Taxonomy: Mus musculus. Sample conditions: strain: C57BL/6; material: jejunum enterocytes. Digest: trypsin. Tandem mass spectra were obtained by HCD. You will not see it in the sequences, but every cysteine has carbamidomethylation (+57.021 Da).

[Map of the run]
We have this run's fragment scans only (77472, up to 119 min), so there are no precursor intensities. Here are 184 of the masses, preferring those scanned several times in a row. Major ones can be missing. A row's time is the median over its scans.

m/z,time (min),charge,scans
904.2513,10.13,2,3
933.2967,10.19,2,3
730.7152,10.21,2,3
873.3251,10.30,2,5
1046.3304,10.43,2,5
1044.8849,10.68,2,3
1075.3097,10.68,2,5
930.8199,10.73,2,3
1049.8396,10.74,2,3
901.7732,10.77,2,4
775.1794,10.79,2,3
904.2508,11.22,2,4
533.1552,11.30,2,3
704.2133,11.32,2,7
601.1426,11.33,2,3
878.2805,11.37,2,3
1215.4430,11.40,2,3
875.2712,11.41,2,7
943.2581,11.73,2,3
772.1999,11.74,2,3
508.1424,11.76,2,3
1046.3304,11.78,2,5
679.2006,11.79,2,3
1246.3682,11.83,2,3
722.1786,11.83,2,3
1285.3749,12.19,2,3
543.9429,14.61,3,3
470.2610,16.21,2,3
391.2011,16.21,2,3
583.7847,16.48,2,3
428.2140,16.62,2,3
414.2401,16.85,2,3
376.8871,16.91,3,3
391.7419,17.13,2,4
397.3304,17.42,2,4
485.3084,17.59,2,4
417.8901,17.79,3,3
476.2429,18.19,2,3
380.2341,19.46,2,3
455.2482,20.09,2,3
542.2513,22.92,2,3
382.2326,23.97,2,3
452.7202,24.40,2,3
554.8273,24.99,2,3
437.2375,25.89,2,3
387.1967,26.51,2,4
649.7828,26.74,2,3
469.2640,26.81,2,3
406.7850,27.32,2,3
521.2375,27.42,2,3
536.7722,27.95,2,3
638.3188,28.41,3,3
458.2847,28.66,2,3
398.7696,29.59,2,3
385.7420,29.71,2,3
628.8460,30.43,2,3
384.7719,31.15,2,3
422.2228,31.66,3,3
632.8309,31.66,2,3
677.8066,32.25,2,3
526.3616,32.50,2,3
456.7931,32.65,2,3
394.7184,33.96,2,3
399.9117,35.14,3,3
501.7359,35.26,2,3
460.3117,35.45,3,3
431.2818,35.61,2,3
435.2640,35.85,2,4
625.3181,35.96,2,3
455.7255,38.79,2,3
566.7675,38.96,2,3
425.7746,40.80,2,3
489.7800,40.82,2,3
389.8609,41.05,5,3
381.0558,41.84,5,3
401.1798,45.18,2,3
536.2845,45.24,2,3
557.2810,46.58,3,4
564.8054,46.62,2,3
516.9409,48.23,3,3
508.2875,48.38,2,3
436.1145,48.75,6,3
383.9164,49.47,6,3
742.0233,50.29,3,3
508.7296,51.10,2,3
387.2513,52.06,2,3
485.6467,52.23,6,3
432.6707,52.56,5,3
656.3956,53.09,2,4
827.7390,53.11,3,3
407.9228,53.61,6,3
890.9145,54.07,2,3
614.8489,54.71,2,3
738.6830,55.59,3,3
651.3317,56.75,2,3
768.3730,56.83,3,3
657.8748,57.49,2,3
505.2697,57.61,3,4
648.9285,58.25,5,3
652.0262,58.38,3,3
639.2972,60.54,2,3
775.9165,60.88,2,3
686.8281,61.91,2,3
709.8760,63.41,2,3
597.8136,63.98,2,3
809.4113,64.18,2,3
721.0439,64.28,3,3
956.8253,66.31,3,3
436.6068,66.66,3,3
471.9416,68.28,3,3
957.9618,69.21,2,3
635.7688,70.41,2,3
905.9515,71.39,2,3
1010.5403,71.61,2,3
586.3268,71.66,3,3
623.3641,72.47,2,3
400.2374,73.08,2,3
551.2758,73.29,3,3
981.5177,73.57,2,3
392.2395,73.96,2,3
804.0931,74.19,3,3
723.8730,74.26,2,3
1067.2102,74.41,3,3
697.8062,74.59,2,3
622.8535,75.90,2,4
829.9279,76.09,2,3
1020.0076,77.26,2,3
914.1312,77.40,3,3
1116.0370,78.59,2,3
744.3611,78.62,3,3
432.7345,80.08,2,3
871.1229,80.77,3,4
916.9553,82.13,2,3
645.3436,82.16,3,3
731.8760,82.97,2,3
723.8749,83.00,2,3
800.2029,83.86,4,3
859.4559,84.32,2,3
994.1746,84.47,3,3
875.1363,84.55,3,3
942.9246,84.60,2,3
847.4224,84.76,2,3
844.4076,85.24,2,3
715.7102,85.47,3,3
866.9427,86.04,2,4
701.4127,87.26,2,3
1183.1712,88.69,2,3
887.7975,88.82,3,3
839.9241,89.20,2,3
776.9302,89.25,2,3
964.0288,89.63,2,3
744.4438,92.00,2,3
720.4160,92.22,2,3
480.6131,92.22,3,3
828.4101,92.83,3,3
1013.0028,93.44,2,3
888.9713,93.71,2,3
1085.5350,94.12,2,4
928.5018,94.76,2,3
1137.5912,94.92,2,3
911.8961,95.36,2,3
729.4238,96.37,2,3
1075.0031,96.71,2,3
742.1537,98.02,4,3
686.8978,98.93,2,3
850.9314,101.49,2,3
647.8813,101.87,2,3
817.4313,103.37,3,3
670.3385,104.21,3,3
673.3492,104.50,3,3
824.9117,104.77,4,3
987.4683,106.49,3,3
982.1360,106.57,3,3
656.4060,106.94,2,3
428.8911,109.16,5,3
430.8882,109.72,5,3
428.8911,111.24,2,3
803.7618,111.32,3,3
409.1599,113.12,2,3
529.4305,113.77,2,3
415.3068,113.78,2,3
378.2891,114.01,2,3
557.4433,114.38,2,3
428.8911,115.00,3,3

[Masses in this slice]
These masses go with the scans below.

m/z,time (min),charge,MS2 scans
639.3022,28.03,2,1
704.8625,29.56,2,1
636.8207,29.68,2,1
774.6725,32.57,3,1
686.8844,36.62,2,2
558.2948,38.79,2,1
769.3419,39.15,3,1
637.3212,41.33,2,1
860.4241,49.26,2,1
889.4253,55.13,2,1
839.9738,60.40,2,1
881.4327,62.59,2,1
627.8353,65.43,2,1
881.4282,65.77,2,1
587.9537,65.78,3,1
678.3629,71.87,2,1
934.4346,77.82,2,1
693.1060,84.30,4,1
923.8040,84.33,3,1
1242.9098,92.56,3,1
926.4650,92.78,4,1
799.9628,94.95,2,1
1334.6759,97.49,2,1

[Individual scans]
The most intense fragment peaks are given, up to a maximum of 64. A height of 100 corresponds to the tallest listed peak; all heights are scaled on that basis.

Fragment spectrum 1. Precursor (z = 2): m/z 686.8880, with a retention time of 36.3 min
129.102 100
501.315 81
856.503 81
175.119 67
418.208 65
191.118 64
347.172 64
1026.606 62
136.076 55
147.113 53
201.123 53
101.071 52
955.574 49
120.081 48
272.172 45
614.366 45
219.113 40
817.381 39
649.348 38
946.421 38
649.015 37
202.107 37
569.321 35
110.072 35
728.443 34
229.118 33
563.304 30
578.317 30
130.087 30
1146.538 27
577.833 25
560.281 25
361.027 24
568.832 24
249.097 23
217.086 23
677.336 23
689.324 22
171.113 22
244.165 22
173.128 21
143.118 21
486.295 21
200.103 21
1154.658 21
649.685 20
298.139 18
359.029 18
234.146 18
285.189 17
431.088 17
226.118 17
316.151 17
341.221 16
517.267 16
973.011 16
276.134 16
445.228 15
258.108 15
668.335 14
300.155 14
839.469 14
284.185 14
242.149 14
Peak assignments: 147.113 -> y1+ +K, 501.315 -> y4+ +PTR, 728.443 -> y6+ +NL, 856.503 -> y7+ +Q, 955.574 -> y8+ +V, 1026.606 -> y9+ +A, 1154.658 -> y10+ +Q, 577.833 -> y10++, 219.113 -> b2+ +AF, 347.172 -> b3+ +Q, 418.208 -> b4+ +A, 129.102 -> y1-H2O+, 130.087 -> y1-NH3+, 839.469 -> y7-NH3+, 568.832 -> y10-H2O++, 569.321 -> y10-NH3++, 191.118 -> a2+, 101.071 -> Imm-Q, 120.081 -> Imm-F
Likeliest peptide: AFQAVQNLPTRK, firm
Further peaks fit a co-eluting peptide: VESLEQEAANER (2+), giving 175.119 -> y1+, 229.118 -> b2+, 316.151 -> b3+, 560.281 -> y5+, 689.324 -> y6+, 817.381 -> y7+, 946.421 -> y8+, 1146.538 -> y10+

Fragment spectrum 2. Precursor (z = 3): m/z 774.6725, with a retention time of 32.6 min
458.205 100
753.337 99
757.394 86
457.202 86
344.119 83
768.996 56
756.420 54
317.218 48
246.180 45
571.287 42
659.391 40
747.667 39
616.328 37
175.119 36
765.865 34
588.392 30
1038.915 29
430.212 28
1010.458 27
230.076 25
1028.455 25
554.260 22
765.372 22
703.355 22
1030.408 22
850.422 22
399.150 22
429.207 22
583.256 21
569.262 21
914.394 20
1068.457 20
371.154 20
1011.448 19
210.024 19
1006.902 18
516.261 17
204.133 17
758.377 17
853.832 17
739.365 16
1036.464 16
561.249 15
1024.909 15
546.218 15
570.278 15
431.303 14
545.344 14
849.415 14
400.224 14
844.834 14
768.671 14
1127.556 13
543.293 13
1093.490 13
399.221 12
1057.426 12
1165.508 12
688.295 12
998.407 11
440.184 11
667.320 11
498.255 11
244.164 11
Peak assignments: 246.180 -> y2+ +VK, 616.328 -> y6+, 703.355 -> y7+ +S, 850.422 -> y8+ +F, 1010.458 -> y9+ +C, 1068.457 -> y18++, 914.394 -> b7+, 1028.455 -> b8+ +N, 1165.508 -> b9+ +H, 583.256 -> b9++, 853.832 -> b13++, 1038.915 -> b17++, 1093.490 -> y10-CH4SO+, 1036.464 -> y18-CH4SO++, 844.834 -> b13-H2O++, 1030.408 -> b17-NH3++, 753.337 -> p-CH4SO+++, 768.671 -> p-H2O+++, 768.996 -> p-NH3+++, 371.154 -> PGSE internal
Likeliest peptide: WGQEQRENHM[Oxidation]CFSPGSEVK, firm

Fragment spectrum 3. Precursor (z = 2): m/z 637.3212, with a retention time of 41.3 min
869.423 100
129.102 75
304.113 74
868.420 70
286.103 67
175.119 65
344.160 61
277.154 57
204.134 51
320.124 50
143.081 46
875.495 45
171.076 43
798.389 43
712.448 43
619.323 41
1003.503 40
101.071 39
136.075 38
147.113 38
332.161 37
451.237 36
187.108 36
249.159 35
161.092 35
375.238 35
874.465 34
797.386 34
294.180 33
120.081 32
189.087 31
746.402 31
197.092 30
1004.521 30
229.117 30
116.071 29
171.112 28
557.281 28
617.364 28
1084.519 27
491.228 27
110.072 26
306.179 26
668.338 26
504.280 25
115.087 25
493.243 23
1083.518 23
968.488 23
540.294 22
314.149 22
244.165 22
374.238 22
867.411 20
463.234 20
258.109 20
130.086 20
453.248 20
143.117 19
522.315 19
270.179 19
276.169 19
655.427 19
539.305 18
Peak assignments: 175.119 -> y1+ +R, 375.238 -> y3+ +SL, 504.280 -> y4+ +E, 617.364 -> y5+ +L, 746.402 -> y6+ +E, 874.465 -> y7+ +Q, 1003.503 -> y8+ +E, 143.081 -> b2+ +AA, 493.243 -> y8-H2O++, 557.281 -> y9-H2O++, 115.087 -> a2+, 101.071 -> Imm-Q
Likeliest peptide: AAQEQELESLR, firm

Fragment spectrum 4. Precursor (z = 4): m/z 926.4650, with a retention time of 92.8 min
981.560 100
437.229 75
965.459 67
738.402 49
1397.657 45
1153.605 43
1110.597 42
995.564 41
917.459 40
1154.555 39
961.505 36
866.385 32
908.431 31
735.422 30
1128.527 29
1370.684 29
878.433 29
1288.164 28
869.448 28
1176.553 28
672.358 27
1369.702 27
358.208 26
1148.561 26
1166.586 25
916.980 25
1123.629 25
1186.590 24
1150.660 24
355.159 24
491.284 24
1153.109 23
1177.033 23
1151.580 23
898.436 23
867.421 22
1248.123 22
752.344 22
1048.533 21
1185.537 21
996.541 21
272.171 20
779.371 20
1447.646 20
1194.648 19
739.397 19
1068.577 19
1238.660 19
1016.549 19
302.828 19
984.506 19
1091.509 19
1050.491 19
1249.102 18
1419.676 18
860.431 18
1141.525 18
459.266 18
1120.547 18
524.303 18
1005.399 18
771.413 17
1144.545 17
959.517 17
Peak assignments: 672.358 -> y6+, 771.413 -> y7+ +V, 981.560 -> y9+ +PL, 491.284 -> y9++, 1110.597 -> y10+ +E, 1288.164 -> y23++, 1369.702 -> y24++ +Y, 984.506 -> y26+++ +NV, 1151.580 -> y29+++ +WWE, 437.229 -> b3+ +IHW, 752.344 -> b5+ +WE, 866.385 -> b6+ +N, 965.459 -> b7+ +V, 1128.527 -> b8+ +Y, 1185.537 -> b9+ +G, 1447.646 -> b11+ +FD, 1176.553 -> b19++, 524.303 -> PLVDV internal
Likeliest peptide: IHWWENVYGFDMSCIKDVAIKEPLVDVVDPK, good

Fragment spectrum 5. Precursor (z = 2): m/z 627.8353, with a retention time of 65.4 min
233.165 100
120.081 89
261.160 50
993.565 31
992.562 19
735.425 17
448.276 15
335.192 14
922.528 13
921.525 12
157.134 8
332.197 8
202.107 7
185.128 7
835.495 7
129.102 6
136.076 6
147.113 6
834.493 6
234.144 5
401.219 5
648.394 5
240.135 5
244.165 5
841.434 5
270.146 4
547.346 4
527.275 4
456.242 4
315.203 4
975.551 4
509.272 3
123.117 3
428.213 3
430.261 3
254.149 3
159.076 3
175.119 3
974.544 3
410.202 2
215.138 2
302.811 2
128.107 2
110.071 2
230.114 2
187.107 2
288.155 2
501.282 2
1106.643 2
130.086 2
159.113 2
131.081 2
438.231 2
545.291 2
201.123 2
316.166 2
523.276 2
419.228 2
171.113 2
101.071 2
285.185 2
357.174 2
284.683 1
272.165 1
Peak assignments: 147.113 -> y1+ +K, 244.165 -> y2+ +P, 315.203 -> y3+ +A, 501.282 -> y4+ +W, 841.434 -> y7+ +GPW, 185.128 -> b2+ +AL, 129.102 -> y1-H2O+, 130.086 -> y1-NH3+, 157.134 -> a2+, 101.071 -> Imm-Q
Likeliest peptide: ALTQGPWWAPK, good
Further peaks fit a co-eluting peptide: FLASVSTVLTSK (2+), giving 234.144 -> y2+, 261.160 -> b2+, 332.197 -> b3+, 335.192 -> y3+, 419.228 -> b4+, 448.276 -> y4+, 547.346 -> y5+, 648.394 -> y6+, 735.425 -> y7+, 834.493 -> y8+, 921.525 -> y9+, 992.562 -> y10+

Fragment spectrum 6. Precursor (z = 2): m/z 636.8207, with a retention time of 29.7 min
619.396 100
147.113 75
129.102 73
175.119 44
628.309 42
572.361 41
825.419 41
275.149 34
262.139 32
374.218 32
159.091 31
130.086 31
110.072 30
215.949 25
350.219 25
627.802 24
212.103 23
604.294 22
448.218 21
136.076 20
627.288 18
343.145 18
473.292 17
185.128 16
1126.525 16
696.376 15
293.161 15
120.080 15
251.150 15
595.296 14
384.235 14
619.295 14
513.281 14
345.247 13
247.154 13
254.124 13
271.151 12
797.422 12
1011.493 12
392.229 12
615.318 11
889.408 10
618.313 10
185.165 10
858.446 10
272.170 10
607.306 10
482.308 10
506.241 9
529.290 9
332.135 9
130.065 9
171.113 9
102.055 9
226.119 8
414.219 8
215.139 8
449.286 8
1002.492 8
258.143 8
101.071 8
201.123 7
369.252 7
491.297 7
Peak assignments: 147.113 -> y1+ +K, 262.139 -> y2+ +D, 448.218 -> y3+ +W, 889.408 -> y7+, 1002.492 -> y8+ +L, 271.151 -> b2+ +NR, 384.235 -> b3+ +L, 696.376 -> b6+ +PSQ, 825.419 -> b7+ +E, 1011.493 -> b8+ +W, 1126.525 -> b9+ +D, 129.102 -> y1-H2O+, 130.086 -> y1-NH3+, 254.124 -> b2-NH3+, 797.422 -> a7+, 628.309 -> p-NH3++, 101.071 -> Imm-Q, 102.055 -> Imm-E, 159.091 -> Imm-W
Likeliest peptide: NRLPSQEWDK, firm

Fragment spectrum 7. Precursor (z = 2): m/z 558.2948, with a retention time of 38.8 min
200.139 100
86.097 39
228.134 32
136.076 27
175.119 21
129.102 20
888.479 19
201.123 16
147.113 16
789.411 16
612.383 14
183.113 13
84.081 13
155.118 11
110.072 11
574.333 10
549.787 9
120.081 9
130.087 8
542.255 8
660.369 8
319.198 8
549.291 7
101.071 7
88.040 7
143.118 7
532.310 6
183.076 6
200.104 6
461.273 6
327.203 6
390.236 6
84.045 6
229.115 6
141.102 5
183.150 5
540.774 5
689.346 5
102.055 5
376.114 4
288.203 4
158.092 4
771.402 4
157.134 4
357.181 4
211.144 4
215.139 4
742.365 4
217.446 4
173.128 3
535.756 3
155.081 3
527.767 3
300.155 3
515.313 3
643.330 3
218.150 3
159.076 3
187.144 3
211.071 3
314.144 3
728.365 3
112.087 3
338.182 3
Peak assignments: 175.119 -> y1+ +R, 574.333 -> y5+, 689.346 -> y6+ +D, 314.144 -> b2+ +[Acetyl]-RD, 542.255 -> b4+ +ID, 742.365 -> b6+ +SL, 158.092 -> y1-NH3+, 357.181 -> y3-NH3+, 549.291 -> p-H2O++, 549.787 -> p-NH3++, 84.045 -> Imm-Q-NH3, 86.097 -> Imm-L/I, 88.040 -> Imm-D, 101.071 -> Imm-Q, 112.087 -> Imm-R-NH3
Likeliest peptide: [Acetyl]-RDIDSLAQR, tentative

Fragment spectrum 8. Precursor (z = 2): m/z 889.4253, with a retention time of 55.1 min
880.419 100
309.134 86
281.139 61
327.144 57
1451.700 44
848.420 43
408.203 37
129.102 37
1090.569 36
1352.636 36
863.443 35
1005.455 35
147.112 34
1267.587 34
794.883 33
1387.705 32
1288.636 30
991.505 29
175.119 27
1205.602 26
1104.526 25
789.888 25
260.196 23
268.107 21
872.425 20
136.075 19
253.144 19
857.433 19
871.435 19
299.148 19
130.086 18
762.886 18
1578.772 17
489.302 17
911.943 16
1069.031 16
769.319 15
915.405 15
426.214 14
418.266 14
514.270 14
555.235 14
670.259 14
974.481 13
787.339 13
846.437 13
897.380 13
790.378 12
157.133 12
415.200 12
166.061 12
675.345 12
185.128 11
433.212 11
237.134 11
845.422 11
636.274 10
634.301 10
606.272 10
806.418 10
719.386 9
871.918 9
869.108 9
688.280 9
Peak assignments: 147.112 -> y1+ +K, 260.196 -> y2+ +I, 418.266 -> y4+ +SA, 489.302 -> y5+ +A, 719.386 -> y7+ +TE, 806.418 -> y8+ +S, 863.443 -> y9+ +G, 991.505 -> y10+ +Q, 1090.569 -> y11+ +V, 1205.602 -> y12+ +D, 1352.636 -> y13+ +M[Oxidation], 1451.700 -> y14+ +V, 794.883 -> y15++ +H, 327.144 -> b2+ +[Acetyl]-FH, 426.214 -> b3+ +V, 688.280 -> b5+ +M[Oxidation]D, 787.339 -> b6+ +V, 915.405 -> b7+ +Q, 129.102 -> y1-H2O+, 130.086 -> y1-NH3+, 845.422 -> y9-H2O+, 974.481 -> y10-NH3+, 1288.636 -> y13-CH4SO+, 1387.705 -> y14-CH4SO+, 762.886 -> y15-CH4SO++, 309.134 -> b2-H2O+, 408.203 -> b3-H2O+, 555.235 -> b4-H2O+, 670.259 -> b5-H2O+, 769.319 -> b6-H2O+, 897.380 -> b7-H2O+, 636.274 -> b11-H2O++, 299.148 -> a2+, 880.419 -> p-H2O++, 157.133 -> AI-CO internal, 185.128 -> AI internal, 237.134 -> HV internal
Likeliest peptide: [Acetyl]-FHVM[Oxidation]DVQGSTEASAIK, good

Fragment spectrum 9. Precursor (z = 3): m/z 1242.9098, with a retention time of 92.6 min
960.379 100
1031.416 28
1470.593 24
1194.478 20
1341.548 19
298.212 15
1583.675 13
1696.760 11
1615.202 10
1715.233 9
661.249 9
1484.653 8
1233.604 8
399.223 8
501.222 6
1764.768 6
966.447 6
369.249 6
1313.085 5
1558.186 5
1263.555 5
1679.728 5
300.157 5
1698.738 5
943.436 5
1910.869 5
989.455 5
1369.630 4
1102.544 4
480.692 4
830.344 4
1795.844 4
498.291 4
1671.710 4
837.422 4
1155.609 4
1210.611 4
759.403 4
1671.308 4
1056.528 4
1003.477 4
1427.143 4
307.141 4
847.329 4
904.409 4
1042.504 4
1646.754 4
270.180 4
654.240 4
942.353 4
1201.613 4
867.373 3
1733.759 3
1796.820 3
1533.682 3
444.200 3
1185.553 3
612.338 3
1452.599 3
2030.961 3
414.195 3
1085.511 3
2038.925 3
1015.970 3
Peak assignments: 307.141 -> y2+ +CK, 444.200 -> y3+ +H, 501.222 -> y4+ +G, 661.249 -> y5+ +C, 847.329 -> y6+ +W, 960.379 -> y7+ +P[Oxidation], 480.692 -> y7++, 1031.416 -> y8+ +A, 1194.478 -> y9+ +Y, 1341.548 -> y10+ +F, 1470.593 -> y11+ +E, 1583.675 -> y12+ +I, 1696.760 -> y13+ +L, 1795.844 -> y14+ +V, 1910.869 -> y15+ +D, 2038.925 -> y16+ +K, 1263.555 -> y20++, 1313.085 -> y21++ +V, 1369.630 -> y22++ +I, 1427.143 -> y23++ +D, 1484.653 -> y24++ +D, 1558.186 -> y25++ +F, 1615.202 -> y26++ +N, 1679.728 -> y27++ +E, 1715.233 -> y28++ +A, 1764.768 -> y29++ +V, 298.212 -> b3+ +VVV, 369.249 -> b4+ +A, 498.291 -> b5+ +E, 612.338 -> b6+ +N, 759.403 -> b7+ +F, 989.455 -> b9+ +DD, 1102.544 -> b10+ +I, 1201.613 -> b11+ +V, 966.447 -> b17++, 2030.961 -> b18+ +V, 1015.970 -> b18++, 1452.599 -> y11-H2O+, 1085.511 -> b10-NH3+, 1671.710 -> b15-NH3+, 270.180 -> VVA internal, 300.157 -> VAE internal, 399.223 -> VVAE internal, 414.195 -> VAEN internal, 654.240 -> P[Oxidation]WCGH internal
Likeliest peptide: VVVAENFDDIVNEEDKDVLIEFYAP[Oxidation]WCGHCK, tentative or VVVAENFDDIVNEEDKDVLIEFYAPW[Oxidation]CGHCK, speculative
The doubt is over which residue is modified.

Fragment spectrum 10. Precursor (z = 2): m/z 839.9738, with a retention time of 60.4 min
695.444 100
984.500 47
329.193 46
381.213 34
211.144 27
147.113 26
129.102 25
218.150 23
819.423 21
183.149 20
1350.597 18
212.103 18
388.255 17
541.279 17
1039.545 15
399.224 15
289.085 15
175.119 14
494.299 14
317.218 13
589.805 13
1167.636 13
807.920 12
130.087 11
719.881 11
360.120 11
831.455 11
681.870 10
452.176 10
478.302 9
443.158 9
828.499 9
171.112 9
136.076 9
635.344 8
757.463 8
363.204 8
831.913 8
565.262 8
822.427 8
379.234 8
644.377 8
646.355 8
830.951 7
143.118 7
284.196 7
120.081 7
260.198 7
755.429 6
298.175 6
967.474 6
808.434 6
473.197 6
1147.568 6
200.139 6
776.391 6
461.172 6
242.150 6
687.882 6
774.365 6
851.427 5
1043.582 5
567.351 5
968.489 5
Peak assignments: 147.113 -> y1+ +K, 218.150 -> y2+ +A, 317.218 -> y3+ +V, 388.255 -> y4+ +A, 695.444 -> y7+ +PPI, 1039.545 -> y10+ +DND, 1167.636 -> y11+ +K, 211.144 -> b2+ +[Delta:H(2)C(2)]-IA, 298.175 -> b3+ +S, 399.224 -> b4+ +T, 755.429 -> b7+ +LKD, 984.500 -> b9+ +ND, 541.279 -> b10++ +P, 589.805 -> b11++ +P, 681.870 -> b13++ +IA, 129.102 -> y1-H2O+, 130.087 -> y1-NH3+, 200.139 -> y2-H2O+, 381.213 -> b4-H2O+, 494.299 -> b5-H2O+, 967.474 -> b9-NH3+, 183.149 -> a2+, 831.455 -> p-NH3++, 143.118 -> AV-CO internal, 171.112 -> AV internal, 242.150 -> AVA internal, 284.196 -> IAV internal, 379.234 -> PPIA internal, 473.197 -> KDND internal, 478.302 -> PPIAV internal
Likeliest peptide: [Delta:H(2)C(2)]-IASTLKDNDPPIAVAK, good

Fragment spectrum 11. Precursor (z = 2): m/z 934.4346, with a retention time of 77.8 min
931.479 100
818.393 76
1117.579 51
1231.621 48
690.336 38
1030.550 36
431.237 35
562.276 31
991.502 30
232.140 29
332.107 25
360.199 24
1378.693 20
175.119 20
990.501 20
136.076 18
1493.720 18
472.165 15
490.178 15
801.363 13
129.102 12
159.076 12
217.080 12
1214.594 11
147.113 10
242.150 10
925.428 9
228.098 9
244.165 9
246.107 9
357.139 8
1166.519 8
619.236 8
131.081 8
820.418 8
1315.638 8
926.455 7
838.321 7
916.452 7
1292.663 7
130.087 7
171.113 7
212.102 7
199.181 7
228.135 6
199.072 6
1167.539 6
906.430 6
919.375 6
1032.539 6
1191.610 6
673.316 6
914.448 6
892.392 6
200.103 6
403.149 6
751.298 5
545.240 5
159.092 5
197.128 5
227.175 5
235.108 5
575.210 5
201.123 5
Peak assignments: 175.119 -> y1+ +R, 232.140 -> y2+ +G, 360.199 -> y3+ +Q, 431.237 -> y4+ +A, 562.276 -> y5+ +M, 690.336 -> y6+ +Q, 818.393 -> y7+ +Q, 931.479 -> y8+ +I, 1030.550 -> y9+ +V, 1117.579 -> y10+ +S, 1231.621 -> y11+ +N, 1378.693 -> y12+ +F, 1493.720 -> y13+ +D, 159.076 -> b2+ +SA, 246.107 -> b3+ +S, 490.178 -> b5+ +ED, 838.321 -> b8+ +FNS, 673.316 -> y6-NH3+, 801.363 -> y7-NH3+, 914.448 -> y8-NH3+, 1214.594 -> y11-NH3+, 228.098 -> b3-H2O+, 357.139 -> b4-H2O+, 472.165 -> b5-H2O+, 619.236 -> b6-H2O+, 919.375 -> b9-H2O+, 131.081 -> a2+, 925.428 -> p-H2O++, 199.072 -> SE-H2O internal, 200.103 -> AQ internal, 217.080 -> SE internal, 242.150 -> IQ internal, 332.107 -> SED internal, 403.149 -> ASED internal
Likeliest peptide: SASEDFNSVIQQMAQGR, firm

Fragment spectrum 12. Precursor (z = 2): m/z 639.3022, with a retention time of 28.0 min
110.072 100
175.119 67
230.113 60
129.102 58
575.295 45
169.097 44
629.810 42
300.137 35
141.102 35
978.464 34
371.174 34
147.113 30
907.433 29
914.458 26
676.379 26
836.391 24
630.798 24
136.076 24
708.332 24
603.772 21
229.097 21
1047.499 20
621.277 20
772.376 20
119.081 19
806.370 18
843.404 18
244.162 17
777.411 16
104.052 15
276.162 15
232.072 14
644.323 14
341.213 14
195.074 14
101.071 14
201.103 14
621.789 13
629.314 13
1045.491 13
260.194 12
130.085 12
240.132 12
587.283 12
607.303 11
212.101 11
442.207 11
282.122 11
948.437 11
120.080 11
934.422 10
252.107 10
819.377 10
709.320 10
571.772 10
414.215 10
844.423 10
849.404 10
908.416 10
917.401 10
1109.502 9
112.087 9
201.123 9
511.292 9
Peak assignments: 175.119 -> y1+ +R, 276.162 -> y2+ +T, 708.332 -> y6+, 836.391 -> y7+ +Q, 907.433 -> y8+ +A, 978.464 -> y9+ +A, 1109.502 -> y10+ +M, 169.097 -> b2+ +AP, 300.137 -> b3+ +M, 371.174 -> b4+ +A, 442.207 -> b5+ +A, 282.122 -> b3-H2O+, 141.102 -> a2+, 414.215 -> a5+, 607.303 -> p-CH4SO++, 101.071 -> Imm-Q, 104.052 -> Imm-M, 112.087 -> Imm-R-NH3
Likeliest peptide: APMAAQGM[Oxidation]VETR, firm

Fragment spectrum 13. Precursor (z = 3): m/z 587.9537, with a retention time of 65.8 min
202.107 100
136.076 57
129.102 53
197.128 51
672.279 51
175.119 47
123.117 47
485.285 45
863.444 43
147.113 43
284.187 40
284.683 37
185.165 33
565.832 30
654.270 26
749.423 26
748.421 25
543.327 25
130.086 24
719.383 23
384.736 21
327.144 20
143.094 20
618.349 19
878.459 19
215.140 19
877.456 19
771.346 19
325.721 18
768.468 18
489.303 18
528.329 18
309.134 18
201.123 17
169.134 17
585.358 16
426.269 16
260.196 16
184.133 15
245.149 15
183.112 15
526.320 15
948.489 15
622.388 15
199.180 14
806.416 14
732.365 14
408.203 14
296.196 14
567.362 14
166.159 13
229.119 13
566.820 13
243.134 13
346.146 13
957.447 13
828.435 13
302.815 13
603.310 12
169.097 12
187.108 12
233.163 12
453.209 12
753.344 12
Against scan 8, this peptide measures about 16.00 Da lighter. The peaks in common include scan 8's b2+, y1+, y2+, y5+, y7+, y8+ and y9+. Moved by the same mass: scan 8's b5+ to 672.279, b6+ to 771.346.
Peak assignments: 147.113 -> y1+ +K, 260.196 -> y2+ +I, 489.303 -> y5+ +ASA, 618.349 -> y6+ +E, 719.383 -> y7+ +T, 806.416 -> y8+ +S, 863.444 -> y9+ +G, 603.310 -> y12++ +DVQ, 327.144 -> b2+ +[Acetyl]-FH, 672.279 -> b5+ +VMD, 771.346 -> b6+ +V, 129.102 -> y1-H2O+, 130.086 -> y1-NH3+, 201.123 -> y4-NH3++, 309.134 -> b2-H2O+, 408.203 -> b3-H2O+, 654.270 -> b5-H2O+, 753.344 -> b6-H2O+
Likeliest peptide: [Acetyl]-FHVMDVQGSTEASAIK, fair

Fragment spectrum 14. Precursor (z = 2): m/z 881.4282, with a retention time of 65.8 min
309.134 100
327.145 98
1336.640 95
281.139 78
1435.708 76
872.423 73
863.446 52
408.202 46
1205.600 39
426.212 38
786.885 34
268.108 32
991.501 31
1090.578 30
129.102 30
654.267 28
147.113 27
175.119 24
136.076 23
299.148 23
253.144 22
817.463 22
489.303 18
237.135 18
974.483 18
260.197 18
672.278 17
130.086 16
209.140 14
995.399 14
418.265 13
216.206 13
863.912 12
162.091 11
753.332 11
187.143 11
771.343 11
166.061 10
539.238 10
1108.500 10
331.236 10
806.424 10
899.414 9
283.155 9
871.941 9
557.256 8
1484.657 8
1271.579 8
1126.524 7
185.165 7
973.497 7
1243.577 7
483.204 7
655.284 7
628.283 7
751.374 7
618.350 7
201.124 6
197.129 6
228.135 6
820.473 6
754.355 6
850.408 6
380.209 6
Compared with scan 8, this peptide measures about 15.99 Da lighter. The peaks in common include scan 8's y2+, y4+, y5+, y8+, y9+, y10+, y11+ and y12+. Shifted by that mass: scan 8's b5+ to 672.278, b6+ to 771.343, b7+ to 899.414, y13+ to 1336.640, y14+ to 1435.708.
Peak assignments: 147.113 -> y1+ +K, 260.197 -> y2+ +I, 331.236 -> y3+ +A, 418.265 -> y4+ +S, 489.303 -> y5+ +A, 618.350 -> y6+ +E, 806.424 -> y8+ +ST, 863.446 -> y9+ +G, 991.501 -> y10+ +Q, 1090.578 -> y11+ +V, 1205.600 -> y12+ +D, 1336.640 -> y13+ +M, 1435.708 -> y14+ +V, 786.885 -> y15++ +H, 327.145 -> b2+ +[Acetyl]-FH, 426.212 -> b3+ +V, 557.256 -> b4+ +M, 672.278 -> b5+ +D, 771.343 -> b6+ +V, 899.414 -> b7+ +Q, 129.102 -> y1-H2O+, 130.086 -> y1-NH3+, 973.497 -> y10-H2O+, 974.483 -> y10-NH3+, 309.134 -> b2-H2O+, 408.202 -> b3-H2O+, 539.238 -> b4-H2O+, 654.267 -> b5-H2O+, 753.332 -> b6-H2O+, 1484.657 -> b14-H2O+, 162.091 -> a1+, 299.148 -> a2+, 872.423 -> p-H2O++, 209.140 -> HV-CO internal, 228.135 -> VQ internal, 237.135 -> HV internal, 483.204 -> HVMD internal
Likeliest peptide: [Acetyl]-FHVMDVQGSTEASAIK, good

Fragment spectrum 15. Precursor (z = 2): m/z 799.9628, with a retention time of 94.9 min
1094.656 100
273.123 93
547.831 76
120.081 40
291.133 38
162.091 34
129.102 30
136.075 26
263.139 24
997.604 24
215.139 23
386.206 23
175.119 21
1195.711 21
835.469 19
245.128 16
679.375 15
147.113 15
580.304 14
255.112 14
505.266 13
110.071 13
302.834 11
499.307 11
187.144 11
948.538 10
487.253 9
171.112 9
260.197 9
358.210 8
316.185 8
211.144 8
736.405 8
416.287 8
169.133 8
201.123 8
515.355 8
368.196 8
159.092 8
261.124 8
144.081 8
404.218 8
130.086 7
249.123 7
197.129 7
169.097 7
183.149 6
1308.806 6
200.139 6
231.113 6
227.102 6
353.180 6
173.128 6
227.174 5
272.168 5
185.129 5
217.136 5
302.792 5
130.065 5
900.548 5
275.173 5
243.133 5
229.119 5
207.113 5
Peak assignments: 147.113 -> y1+ +K, 260.197 -> y2+ +L, 416.287 -> y4+ +GV, 515.355 -> y5+ +V, 900.548 -> y9+, 997.604 -> y10+ +P, 499.307 -> y10++, 1094.656 -> y11+ +P, 547.831 -> y11++, 1195.711 -> y12+ +T, 291.133 -> b2+ +[Acetyl]-FT, 404.218 -> b3+ +I, 505.266 -> b4+ +T, 129.102 -> y1-H2O+, 130.086 -> y1-NH3+, 273.123 -> b2-H2O+, 386.206 -> b3-H2O+, 487.253 -> b4-H2O+, 162.091 -> a1+, 263.139 -> a2+, 187.144 -> TI-CO internal, 197.129 -> TI-H2O internal, 215.139 -> TI internal, 316.185 -> TIT internal, 353.180 -> PPSA internal, 120.081 -> Imm-F
Likeliest peptide: [Acetyl]-FTITPPSAQVVGVLK, fair

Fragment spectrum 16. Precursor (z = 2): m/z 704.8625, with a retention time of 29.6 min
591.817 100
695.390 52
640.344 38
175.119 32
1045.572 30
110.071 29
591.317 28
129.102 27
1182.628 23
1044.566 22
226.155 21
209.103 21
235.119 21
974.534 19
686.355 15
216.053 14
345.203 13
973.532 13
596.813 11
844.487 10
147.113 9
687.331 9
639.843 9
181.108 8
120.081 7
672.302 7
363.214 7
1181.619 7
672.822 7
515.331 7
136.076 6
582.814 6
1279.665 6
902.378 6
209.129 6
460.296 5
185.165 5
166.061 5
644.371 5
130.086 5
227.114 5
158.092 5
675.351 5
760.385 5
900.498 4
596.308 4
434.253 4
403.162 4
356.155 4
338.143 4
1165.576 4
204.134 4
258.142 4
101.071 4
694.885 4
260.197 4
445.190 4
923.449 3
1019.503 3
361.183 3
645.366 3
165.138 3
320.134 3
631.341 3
Peak assignments: 175.119 -> y1+ +R, 760.385 -> y6+, 923.449 -> y7+ +Y, 1165.576 -> y9+ +EL, 1019.503 -> b8+, 158.092 -> y1-NH3+, 227.114 -> b2-NH3+, 356.155 -> b3-NH3+, 101.071 -> Imm-Q, 136.076 -> Imm-Y
Likeliest peptide: SRELYLQEQSR, good

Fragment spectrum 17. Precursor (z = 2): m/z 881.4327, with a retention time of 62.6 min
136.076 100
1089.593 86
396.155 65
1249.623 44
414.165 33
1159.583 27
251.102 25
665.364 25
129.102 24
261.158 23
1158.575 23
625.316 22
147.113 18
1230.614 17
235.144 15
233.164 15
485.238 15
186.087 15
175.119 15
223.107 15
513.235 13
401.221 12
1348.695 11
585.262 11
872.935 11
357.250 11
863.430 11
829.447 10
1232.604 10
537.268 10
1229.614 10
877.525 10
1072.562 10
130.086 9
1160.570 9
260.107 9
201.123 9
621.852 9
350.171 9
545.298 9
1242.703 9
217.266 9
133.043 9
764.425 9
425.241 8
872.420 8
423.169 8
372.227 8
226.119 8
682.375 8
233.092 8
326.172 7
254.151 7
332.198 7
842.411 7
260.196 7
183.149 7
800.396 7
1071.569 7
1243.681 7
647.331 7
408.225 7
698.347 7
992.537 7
Peak assignments: 147.113 -> y1+ +K, 261.158 -> y2+ +N, 408.225 -> y3+ +F, 537.268 -> y4+ +E, 665.364 -> y5+ +K, 764.425 -> y6+ +V, 992.537 -> y8+ +DL, 1089.593 -> y9+ +P, 545.298 -> y9++, 1249.623 -> y10+ +C, 625.316 -> y10++, 1348.695 -> y11+ +V, 251.102 -> b2+ +YS, 414.165 -> b3+ +Y, 513.235 -> b4+ +V, 129.102 -> y1-H2O+, 130.086 -> y1-NH3+, 1072.562 -> y9-NH3+, 1232.604 -> y10-NH3+, 233.092 -> b2-H2O+, 396.155 -> b3-H2O+, 223.107 -> a2+, 485.238 -> a4+, 872.420 -> p-H2O++, 260.107 -> VC internal, 326.172 -> PDL internal, 350.171 -> SYV internal, 423.169 -> YVC internal, 425.241 -> PDLV internal, 682.375 -> PDLVKE internal, 133.043 -> Imm-C(cam), 136.076 -> Imm-Y
Likeliest peptide: YSYVCPDLVKEFNK, firm

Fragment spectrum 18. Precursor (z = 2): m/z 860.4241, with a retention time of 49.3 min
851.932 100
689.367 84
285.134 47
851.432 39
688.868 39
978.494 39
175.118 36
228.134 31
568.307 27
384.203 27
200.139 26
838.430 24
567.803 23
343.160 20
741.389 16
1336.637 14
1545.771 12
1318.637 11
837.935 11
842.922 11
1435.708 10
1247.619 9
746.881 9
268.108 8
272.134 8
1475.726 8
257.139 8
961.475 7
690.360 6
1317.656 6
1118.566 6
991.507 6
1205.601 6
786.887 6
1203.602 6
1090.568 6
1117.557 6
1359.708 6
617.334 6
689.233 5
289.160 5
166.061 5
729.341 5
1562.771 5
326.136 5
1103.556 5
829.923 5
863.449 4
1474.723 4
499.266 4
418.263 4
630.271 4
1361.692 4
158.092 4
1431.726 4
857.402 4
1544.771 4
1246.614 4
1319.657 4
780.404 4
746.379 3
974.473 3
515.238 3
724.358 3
Against scan 14, this peptide measures about 42.01 Da lighter. Shared peaks include that scan's y4+, y9+, y10+, y11+, y12+, y13+, y14+ and y15++. Shifted by that mass: that scan's b2+ to 285.134, b3+ to 384.203, b4+ to 515.238, b5+ to 630.271, b6+ to 729.341.
Peak assignments: 418.263 -> y4+, 863.449 -> y9+, 991.507 -> y10+ +Q, 1090.568 -> y11+ +V, 1205.601 -> y12+ +D, 1336.637 -> y13+ +M, 1435.708 -> y14+ +V, 786.887 -> y15++ +H, 285.134 -> b2+ +FH, 384.203 -> b3+ +V, 515.238 -> b4+ +M, 630.271 -> b5+ +D, 729.341 -> b6+ +V, 857.402 -> b7+ +Q, 974.473 -> y10-NH3+, 1318.637 -> y13-H2O+, 257.139 -> a2+
Likeliest peptide: FHVMDVQGSTEASAIK, firm
Further peaks fit a co-eluting peptide: NLDIERPTYTNLNR (2+), giving 175.118 -> y1+, 228.134 -> b2+, 289.160 -> y2+, 343.160 -> b3+, 617.334 -> y5+, 741.389 -> b6+, 780.404 -> y6+, 978.494 -> y8+, 1203.602 -> b10+, 1544.771 -> b13+

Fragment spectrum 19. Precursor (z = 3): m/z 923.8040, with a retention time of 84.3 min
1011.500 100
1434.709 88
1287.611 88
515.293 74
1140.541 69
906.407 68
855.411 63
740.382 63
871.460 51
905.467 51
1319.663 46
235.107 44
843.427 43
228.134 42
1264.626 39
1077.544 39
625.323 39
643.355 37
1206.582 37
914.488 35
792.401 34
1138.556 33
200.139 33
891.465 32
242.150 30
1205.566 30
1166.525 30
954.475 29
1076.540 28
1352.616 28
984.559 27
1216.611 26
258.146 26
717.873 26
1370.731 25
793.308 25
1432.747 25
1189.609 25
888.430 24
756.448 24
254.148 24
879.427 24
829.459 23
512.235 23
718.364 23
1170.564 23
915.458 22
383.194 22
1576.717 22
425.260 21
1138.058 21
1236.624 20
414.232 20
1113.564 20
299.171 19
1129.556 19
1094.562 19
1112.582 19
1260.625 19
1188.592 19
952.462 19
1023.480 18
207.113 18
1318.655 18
Peak assignments: 425.260 -> y3+ +HIR, 740.382 -> y5+ +WE, 855.411 -> y6+ +D, 954.475 -> y7+ +V, 1011.500 -> y8+ +G, 1140.541 -> y9+ +E, 1287.611 -> y10+ +F, 888.430 -> y14++, 952.462 -> y15++ +K, 1138.058 -> y18++ +EEI, 1264.626 -> y21++ +PGV, 843.427 -> y21+++, 242.150 -> b3+ +IGA, 879.427 -> y14-H2O++, 1129.556 -> y18-NH3++, 1319.663 -> y23-H2O++, 254.148 -> PGV internal, 383.194 -> PGVE internal, 512.235 -> PGVEE internal, 625.323 -> PGVEEI internal, 1138.556 -> y18++ isotope
Likeliest peptide: IGAPGVEEIKNNLFFEGVDWEHIR, firm
Further peaks fit a co-eluting peptide: HGNPNSEGLPYWPVMDHDEQYLQLDIQPSVGR (4+), giving 515.293 -> y5+, 643.355 -> y6+, 871.460 -> y8+, 906.407 -> b9+, 1166.525 -> b11+

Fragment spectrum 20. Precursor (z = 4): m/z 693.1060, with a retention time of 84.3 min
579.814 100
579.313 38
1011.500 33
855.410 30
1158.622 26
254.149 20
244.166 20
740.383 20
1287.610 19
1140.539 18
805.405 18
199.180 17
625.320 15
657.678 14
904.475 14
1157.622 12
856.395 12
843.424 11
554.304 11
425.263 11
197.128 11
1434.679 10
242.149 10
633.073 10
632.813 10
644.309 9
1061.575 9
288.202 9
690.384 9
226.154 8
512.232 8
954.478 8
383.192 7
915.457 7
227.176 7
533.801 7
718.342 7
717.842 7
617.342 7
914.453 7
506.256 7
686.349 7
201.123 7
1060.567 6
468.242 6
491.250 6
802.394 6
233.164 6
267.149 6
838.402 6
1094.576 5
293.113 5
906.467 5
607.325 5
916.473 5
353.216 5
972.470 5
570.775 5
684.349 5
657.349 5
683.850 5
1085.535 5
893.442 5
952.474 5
Same neutral mass as scan 19, in a different charge state and at about the same time. The peaks in common include scan 19's y5+, y6+, y7+, y8+, y9+, y10+, y15++ and y21+++.
Peak assignments: 288.202 -> y2+ +IR, 425.263 -> y3+ +H, 554.304 -> y4+ +E, 740.383 -> y5+ +W, 855.410 -> y6+ +D, 954.478 -> y7+ +V, 1011.500 -> y8+ +G, 506.256 -> y8++, 1140.539 -> y9+ +E, 570.775 -> y9++, 1287.610 -> y10+ +F, 644.309 -> y10++, 1434.679 -> y11+ +F, 717.842 -> y11++, 952.474 -> y15++, 843.424 -> y21+++, 242.149 -> b3+ +IGA, 254.149 -> PGV internal, 383.192 -> PGVE internal, 512.232 -> PGVEE internal, 625.320 -> PGVEEI internal, 718.342 -> y11++ isotope
Likeliest peptide: IGAPGVEEIKNNLFFEGVDWEHIR, firm
Further peaks fit a co-eluting peptide: IIPGVVDGEFLPK (2+), giving 227.176 -> b2+, 244.166 -> y2+, 690.384 -> y6+, 805.405 -> y7+, 904.475 -> y8+, 1060.567 -> y10+, 1157.622 -> y11+

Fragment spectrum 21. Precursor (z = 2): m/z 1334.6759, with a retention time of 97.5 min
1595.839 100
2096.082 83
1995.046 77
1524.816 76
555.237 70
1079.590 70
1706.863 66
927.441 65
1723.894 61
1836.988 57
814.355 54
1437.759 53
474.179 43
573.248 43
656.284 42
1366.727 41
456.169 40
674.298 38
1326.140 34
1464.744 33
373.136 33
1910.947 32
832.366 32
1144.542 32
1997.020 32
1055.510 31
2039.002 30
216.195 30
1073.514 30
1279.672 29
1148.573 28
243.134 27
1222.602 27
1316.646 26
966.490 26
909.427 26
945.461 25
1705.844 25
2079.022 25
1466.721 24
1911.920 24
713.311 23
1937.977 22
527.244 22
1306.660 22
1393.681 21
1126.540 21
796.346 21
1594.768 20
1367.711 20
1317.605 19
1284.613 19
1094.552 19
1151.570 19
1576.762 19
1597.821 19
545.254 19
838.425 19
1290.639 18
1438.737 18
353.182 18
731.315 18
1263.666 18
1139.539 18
Peak assignments: 1079.590 -> y9+, 1366.727 -> y12+ +SSI, 1437.759 -> y13+ +A, 1524.816 -> y14+ +S, 1595.839 -> y15+ +A, 1723.894 -> y16+ +Q, 1836.988 -> y17+ +L, 1995.046 -> y19+ +GT, 2096.082 -> y20+ +T, 373.136 -> b4+, 474.179 -> b5+ +T, 573.248 -> b6+ +V, 674.298 -> b7+ +T, 731.315 -> b8+ +G, 832.366 -> b9+ +T, 945.461 -> b10+ +L, 1073.514 -> b11+ +Q, 1144.542 -> b12+ +A, 1910.947 -> b20+, 2039.002 -> b21+ +Q, 243.134 -> y2-H2O+, 1706.863 -> y16-NH3+, 1290.639 -> y25-NH3++, 456.169 -> b5-H2O+, 555.237 -> b6-H2O+, 656.284 -> b7-H2O+, 713.311 -> b8-H2O+, 814.355 -> b9-H2O+, 927.441 -> b10-H2O+, 1055.510 -> b11-H2O+, 1126.540 -> b12-H2O+, 1284.613 -> b14-H2O+, 1139.539 -> b23-NH3++, 545.254 -> a6+, 1326.140 -> p-NH3++
Likeliest peptide: AGEDTVTGTLQASASSIHALQQQLEL, firm

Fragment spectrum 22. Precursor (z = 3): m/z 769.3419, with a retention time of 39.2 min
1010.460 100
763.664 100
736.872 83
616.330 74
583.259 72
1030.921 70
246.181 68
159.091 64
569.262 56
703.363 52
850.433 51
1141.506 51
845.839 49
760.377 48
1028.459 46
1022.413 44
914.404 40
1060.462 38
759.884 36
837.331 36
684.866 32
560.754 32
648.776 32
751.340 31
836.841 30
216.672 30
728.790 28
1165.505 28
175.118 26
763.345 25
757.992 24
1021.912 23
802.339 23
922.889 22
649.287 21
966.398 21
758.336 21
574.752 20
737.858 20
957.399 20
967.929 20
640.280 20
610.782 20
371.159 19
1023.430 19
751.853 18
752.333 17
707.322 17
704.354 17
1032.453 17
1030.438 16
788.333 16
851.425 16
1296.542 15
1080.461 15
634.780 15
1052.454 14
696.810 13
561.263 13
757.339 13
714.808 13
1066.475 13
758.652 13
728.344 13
Relative to scan 2, this peptide measures about 15.99 Da lighter. The peaks in common include that scan's b8+, b9+, b9++, y2+, y6+, y7+, y8+ and y9+. Shifted by that mass, divided by the ion's charge: scan 2's b13++ to 845.839, b17++ to 1030.921, y18++ to 1060.462.
Peak assignments: 246.181 -> y2+ +VK, 616.330 -> y6+, 703.363 -> y7+ +S, 850.433 -> y8+ +F, 1010.460 -> y9+ +C, 1141.506 -> y10+ +M, 696.810 -> y12++ +NH, 967.929 -> y16++, 1060.462 -> y18++ +GQ, 914.404 -> b7+, 1028.459 -> b8+ +N, 1165.505 -> b9+ +H, 583.259 -> b9++, 1296.542 -> b10+ +M, 648.776 -> b10++, 728.790 -> b11++ +C, 802.339 -> b12++ +F, 845.839 -> b13++ +S, 922.889 -> b15++ +PG, 966.398 -> b16++ +S, 1030.921 -> b17++ +E, 1080.461 -> b18++ +V, 752.333 -> y13-H2O++, 1023.430 -> y17-NH3++, 574.752 -> b9-NH3++, 640.280 -> b10-NH3++, 836.841 -> b13-H2O++, 837.331 -> b13-NH3++, 957.399 -> b16-H2O++, 1021.912 -> b17-H2O++, 1022.413 -> b17-NH3++, 763.345 -> p-H2O+++, 763.664 -> p-NH3+++, 371.159 -> PGSE internal, 159.091 -> Imm-W
Likeliest peptide: WGQEQRENHMCFSPGSEVK, firm

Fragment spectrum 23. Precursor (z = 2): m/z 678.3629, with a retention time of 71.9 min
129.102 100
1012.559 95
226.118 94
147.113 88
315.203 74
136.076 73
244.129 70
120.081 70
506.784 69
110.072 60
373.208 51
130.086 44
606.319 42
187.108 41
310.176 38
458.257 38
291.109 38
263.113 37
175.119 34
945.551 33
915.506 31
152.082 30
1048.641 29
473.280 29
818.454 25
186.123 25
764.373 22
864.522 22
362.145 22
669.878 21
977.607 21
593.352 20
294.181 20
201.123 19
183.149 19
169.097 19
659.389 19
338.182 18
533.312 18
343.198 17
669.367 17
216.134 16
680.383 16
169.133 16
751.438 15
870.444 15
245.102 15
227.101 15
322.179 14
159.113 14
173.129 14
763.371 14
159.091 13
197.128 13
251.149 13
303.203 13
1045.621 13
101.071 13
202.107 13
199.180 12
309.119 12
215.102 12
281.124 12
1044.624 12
Peak assignments: no assignments
Likeliest peptide: unassigned

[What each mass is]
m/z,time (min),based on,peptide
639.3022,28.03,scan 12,APMAAQGM[Oxidation]VETR
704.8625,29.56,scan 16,SRELYLQEQSR
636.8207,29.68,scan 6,NRLPSQEWDK
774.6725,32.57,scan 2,WGQEQRENHM[Oxidation]CFSPGSEVK
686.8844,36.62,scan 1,AFQAVQNLPTRK
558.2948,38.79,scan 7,[Acetyl]-RDIDSLAQR (only a guess)
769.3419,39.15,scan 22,WGQEQRENHMCFSPGSEVK
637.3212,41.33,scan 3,AAQEQELESLR
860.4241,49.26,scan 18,FHVMDVQGSTEASAIK
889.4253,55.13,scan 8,[Acetyl]-FHVM[Oxidation]DVQGSTEASAIK
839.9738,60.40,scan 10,[Delta:H(2)C(2)]-IASTLKDNDPPIAVAK
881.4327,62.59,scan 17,YSYVCPDLVKEFNK
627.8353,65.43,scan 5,ALTQGPWWAPK
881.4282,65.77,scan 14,[Acetyl]-FHVMDVQGSTEASAIK
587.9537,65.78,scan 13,[Acetyl]-FHVMDVQGSTEASAIK (uncertain)
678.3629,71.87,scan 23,unassigned
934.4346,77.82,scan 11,SASEDFNSVIQQMAQGR
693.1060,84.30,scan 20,IGAPGVEEIKNNLFFEGVDWEHIR
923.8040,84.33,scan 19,IGAPGVEEIKNNLFFEGVDWEHIR
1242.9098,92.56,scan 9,VVVAENFDDIVNEEDKDVLIEFYAP[Oxidation]WCGHCK (site uncertain)
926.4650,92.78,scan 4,IHWWENVYGFDMSCIKDVAIKEPLVDVVDPK
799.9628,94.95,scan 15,[Acetyl]-FTITPPSAQVVGVLK (uncertain)
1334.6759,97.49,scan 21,AGEDTVTGTLQASASSIHALQQQLEL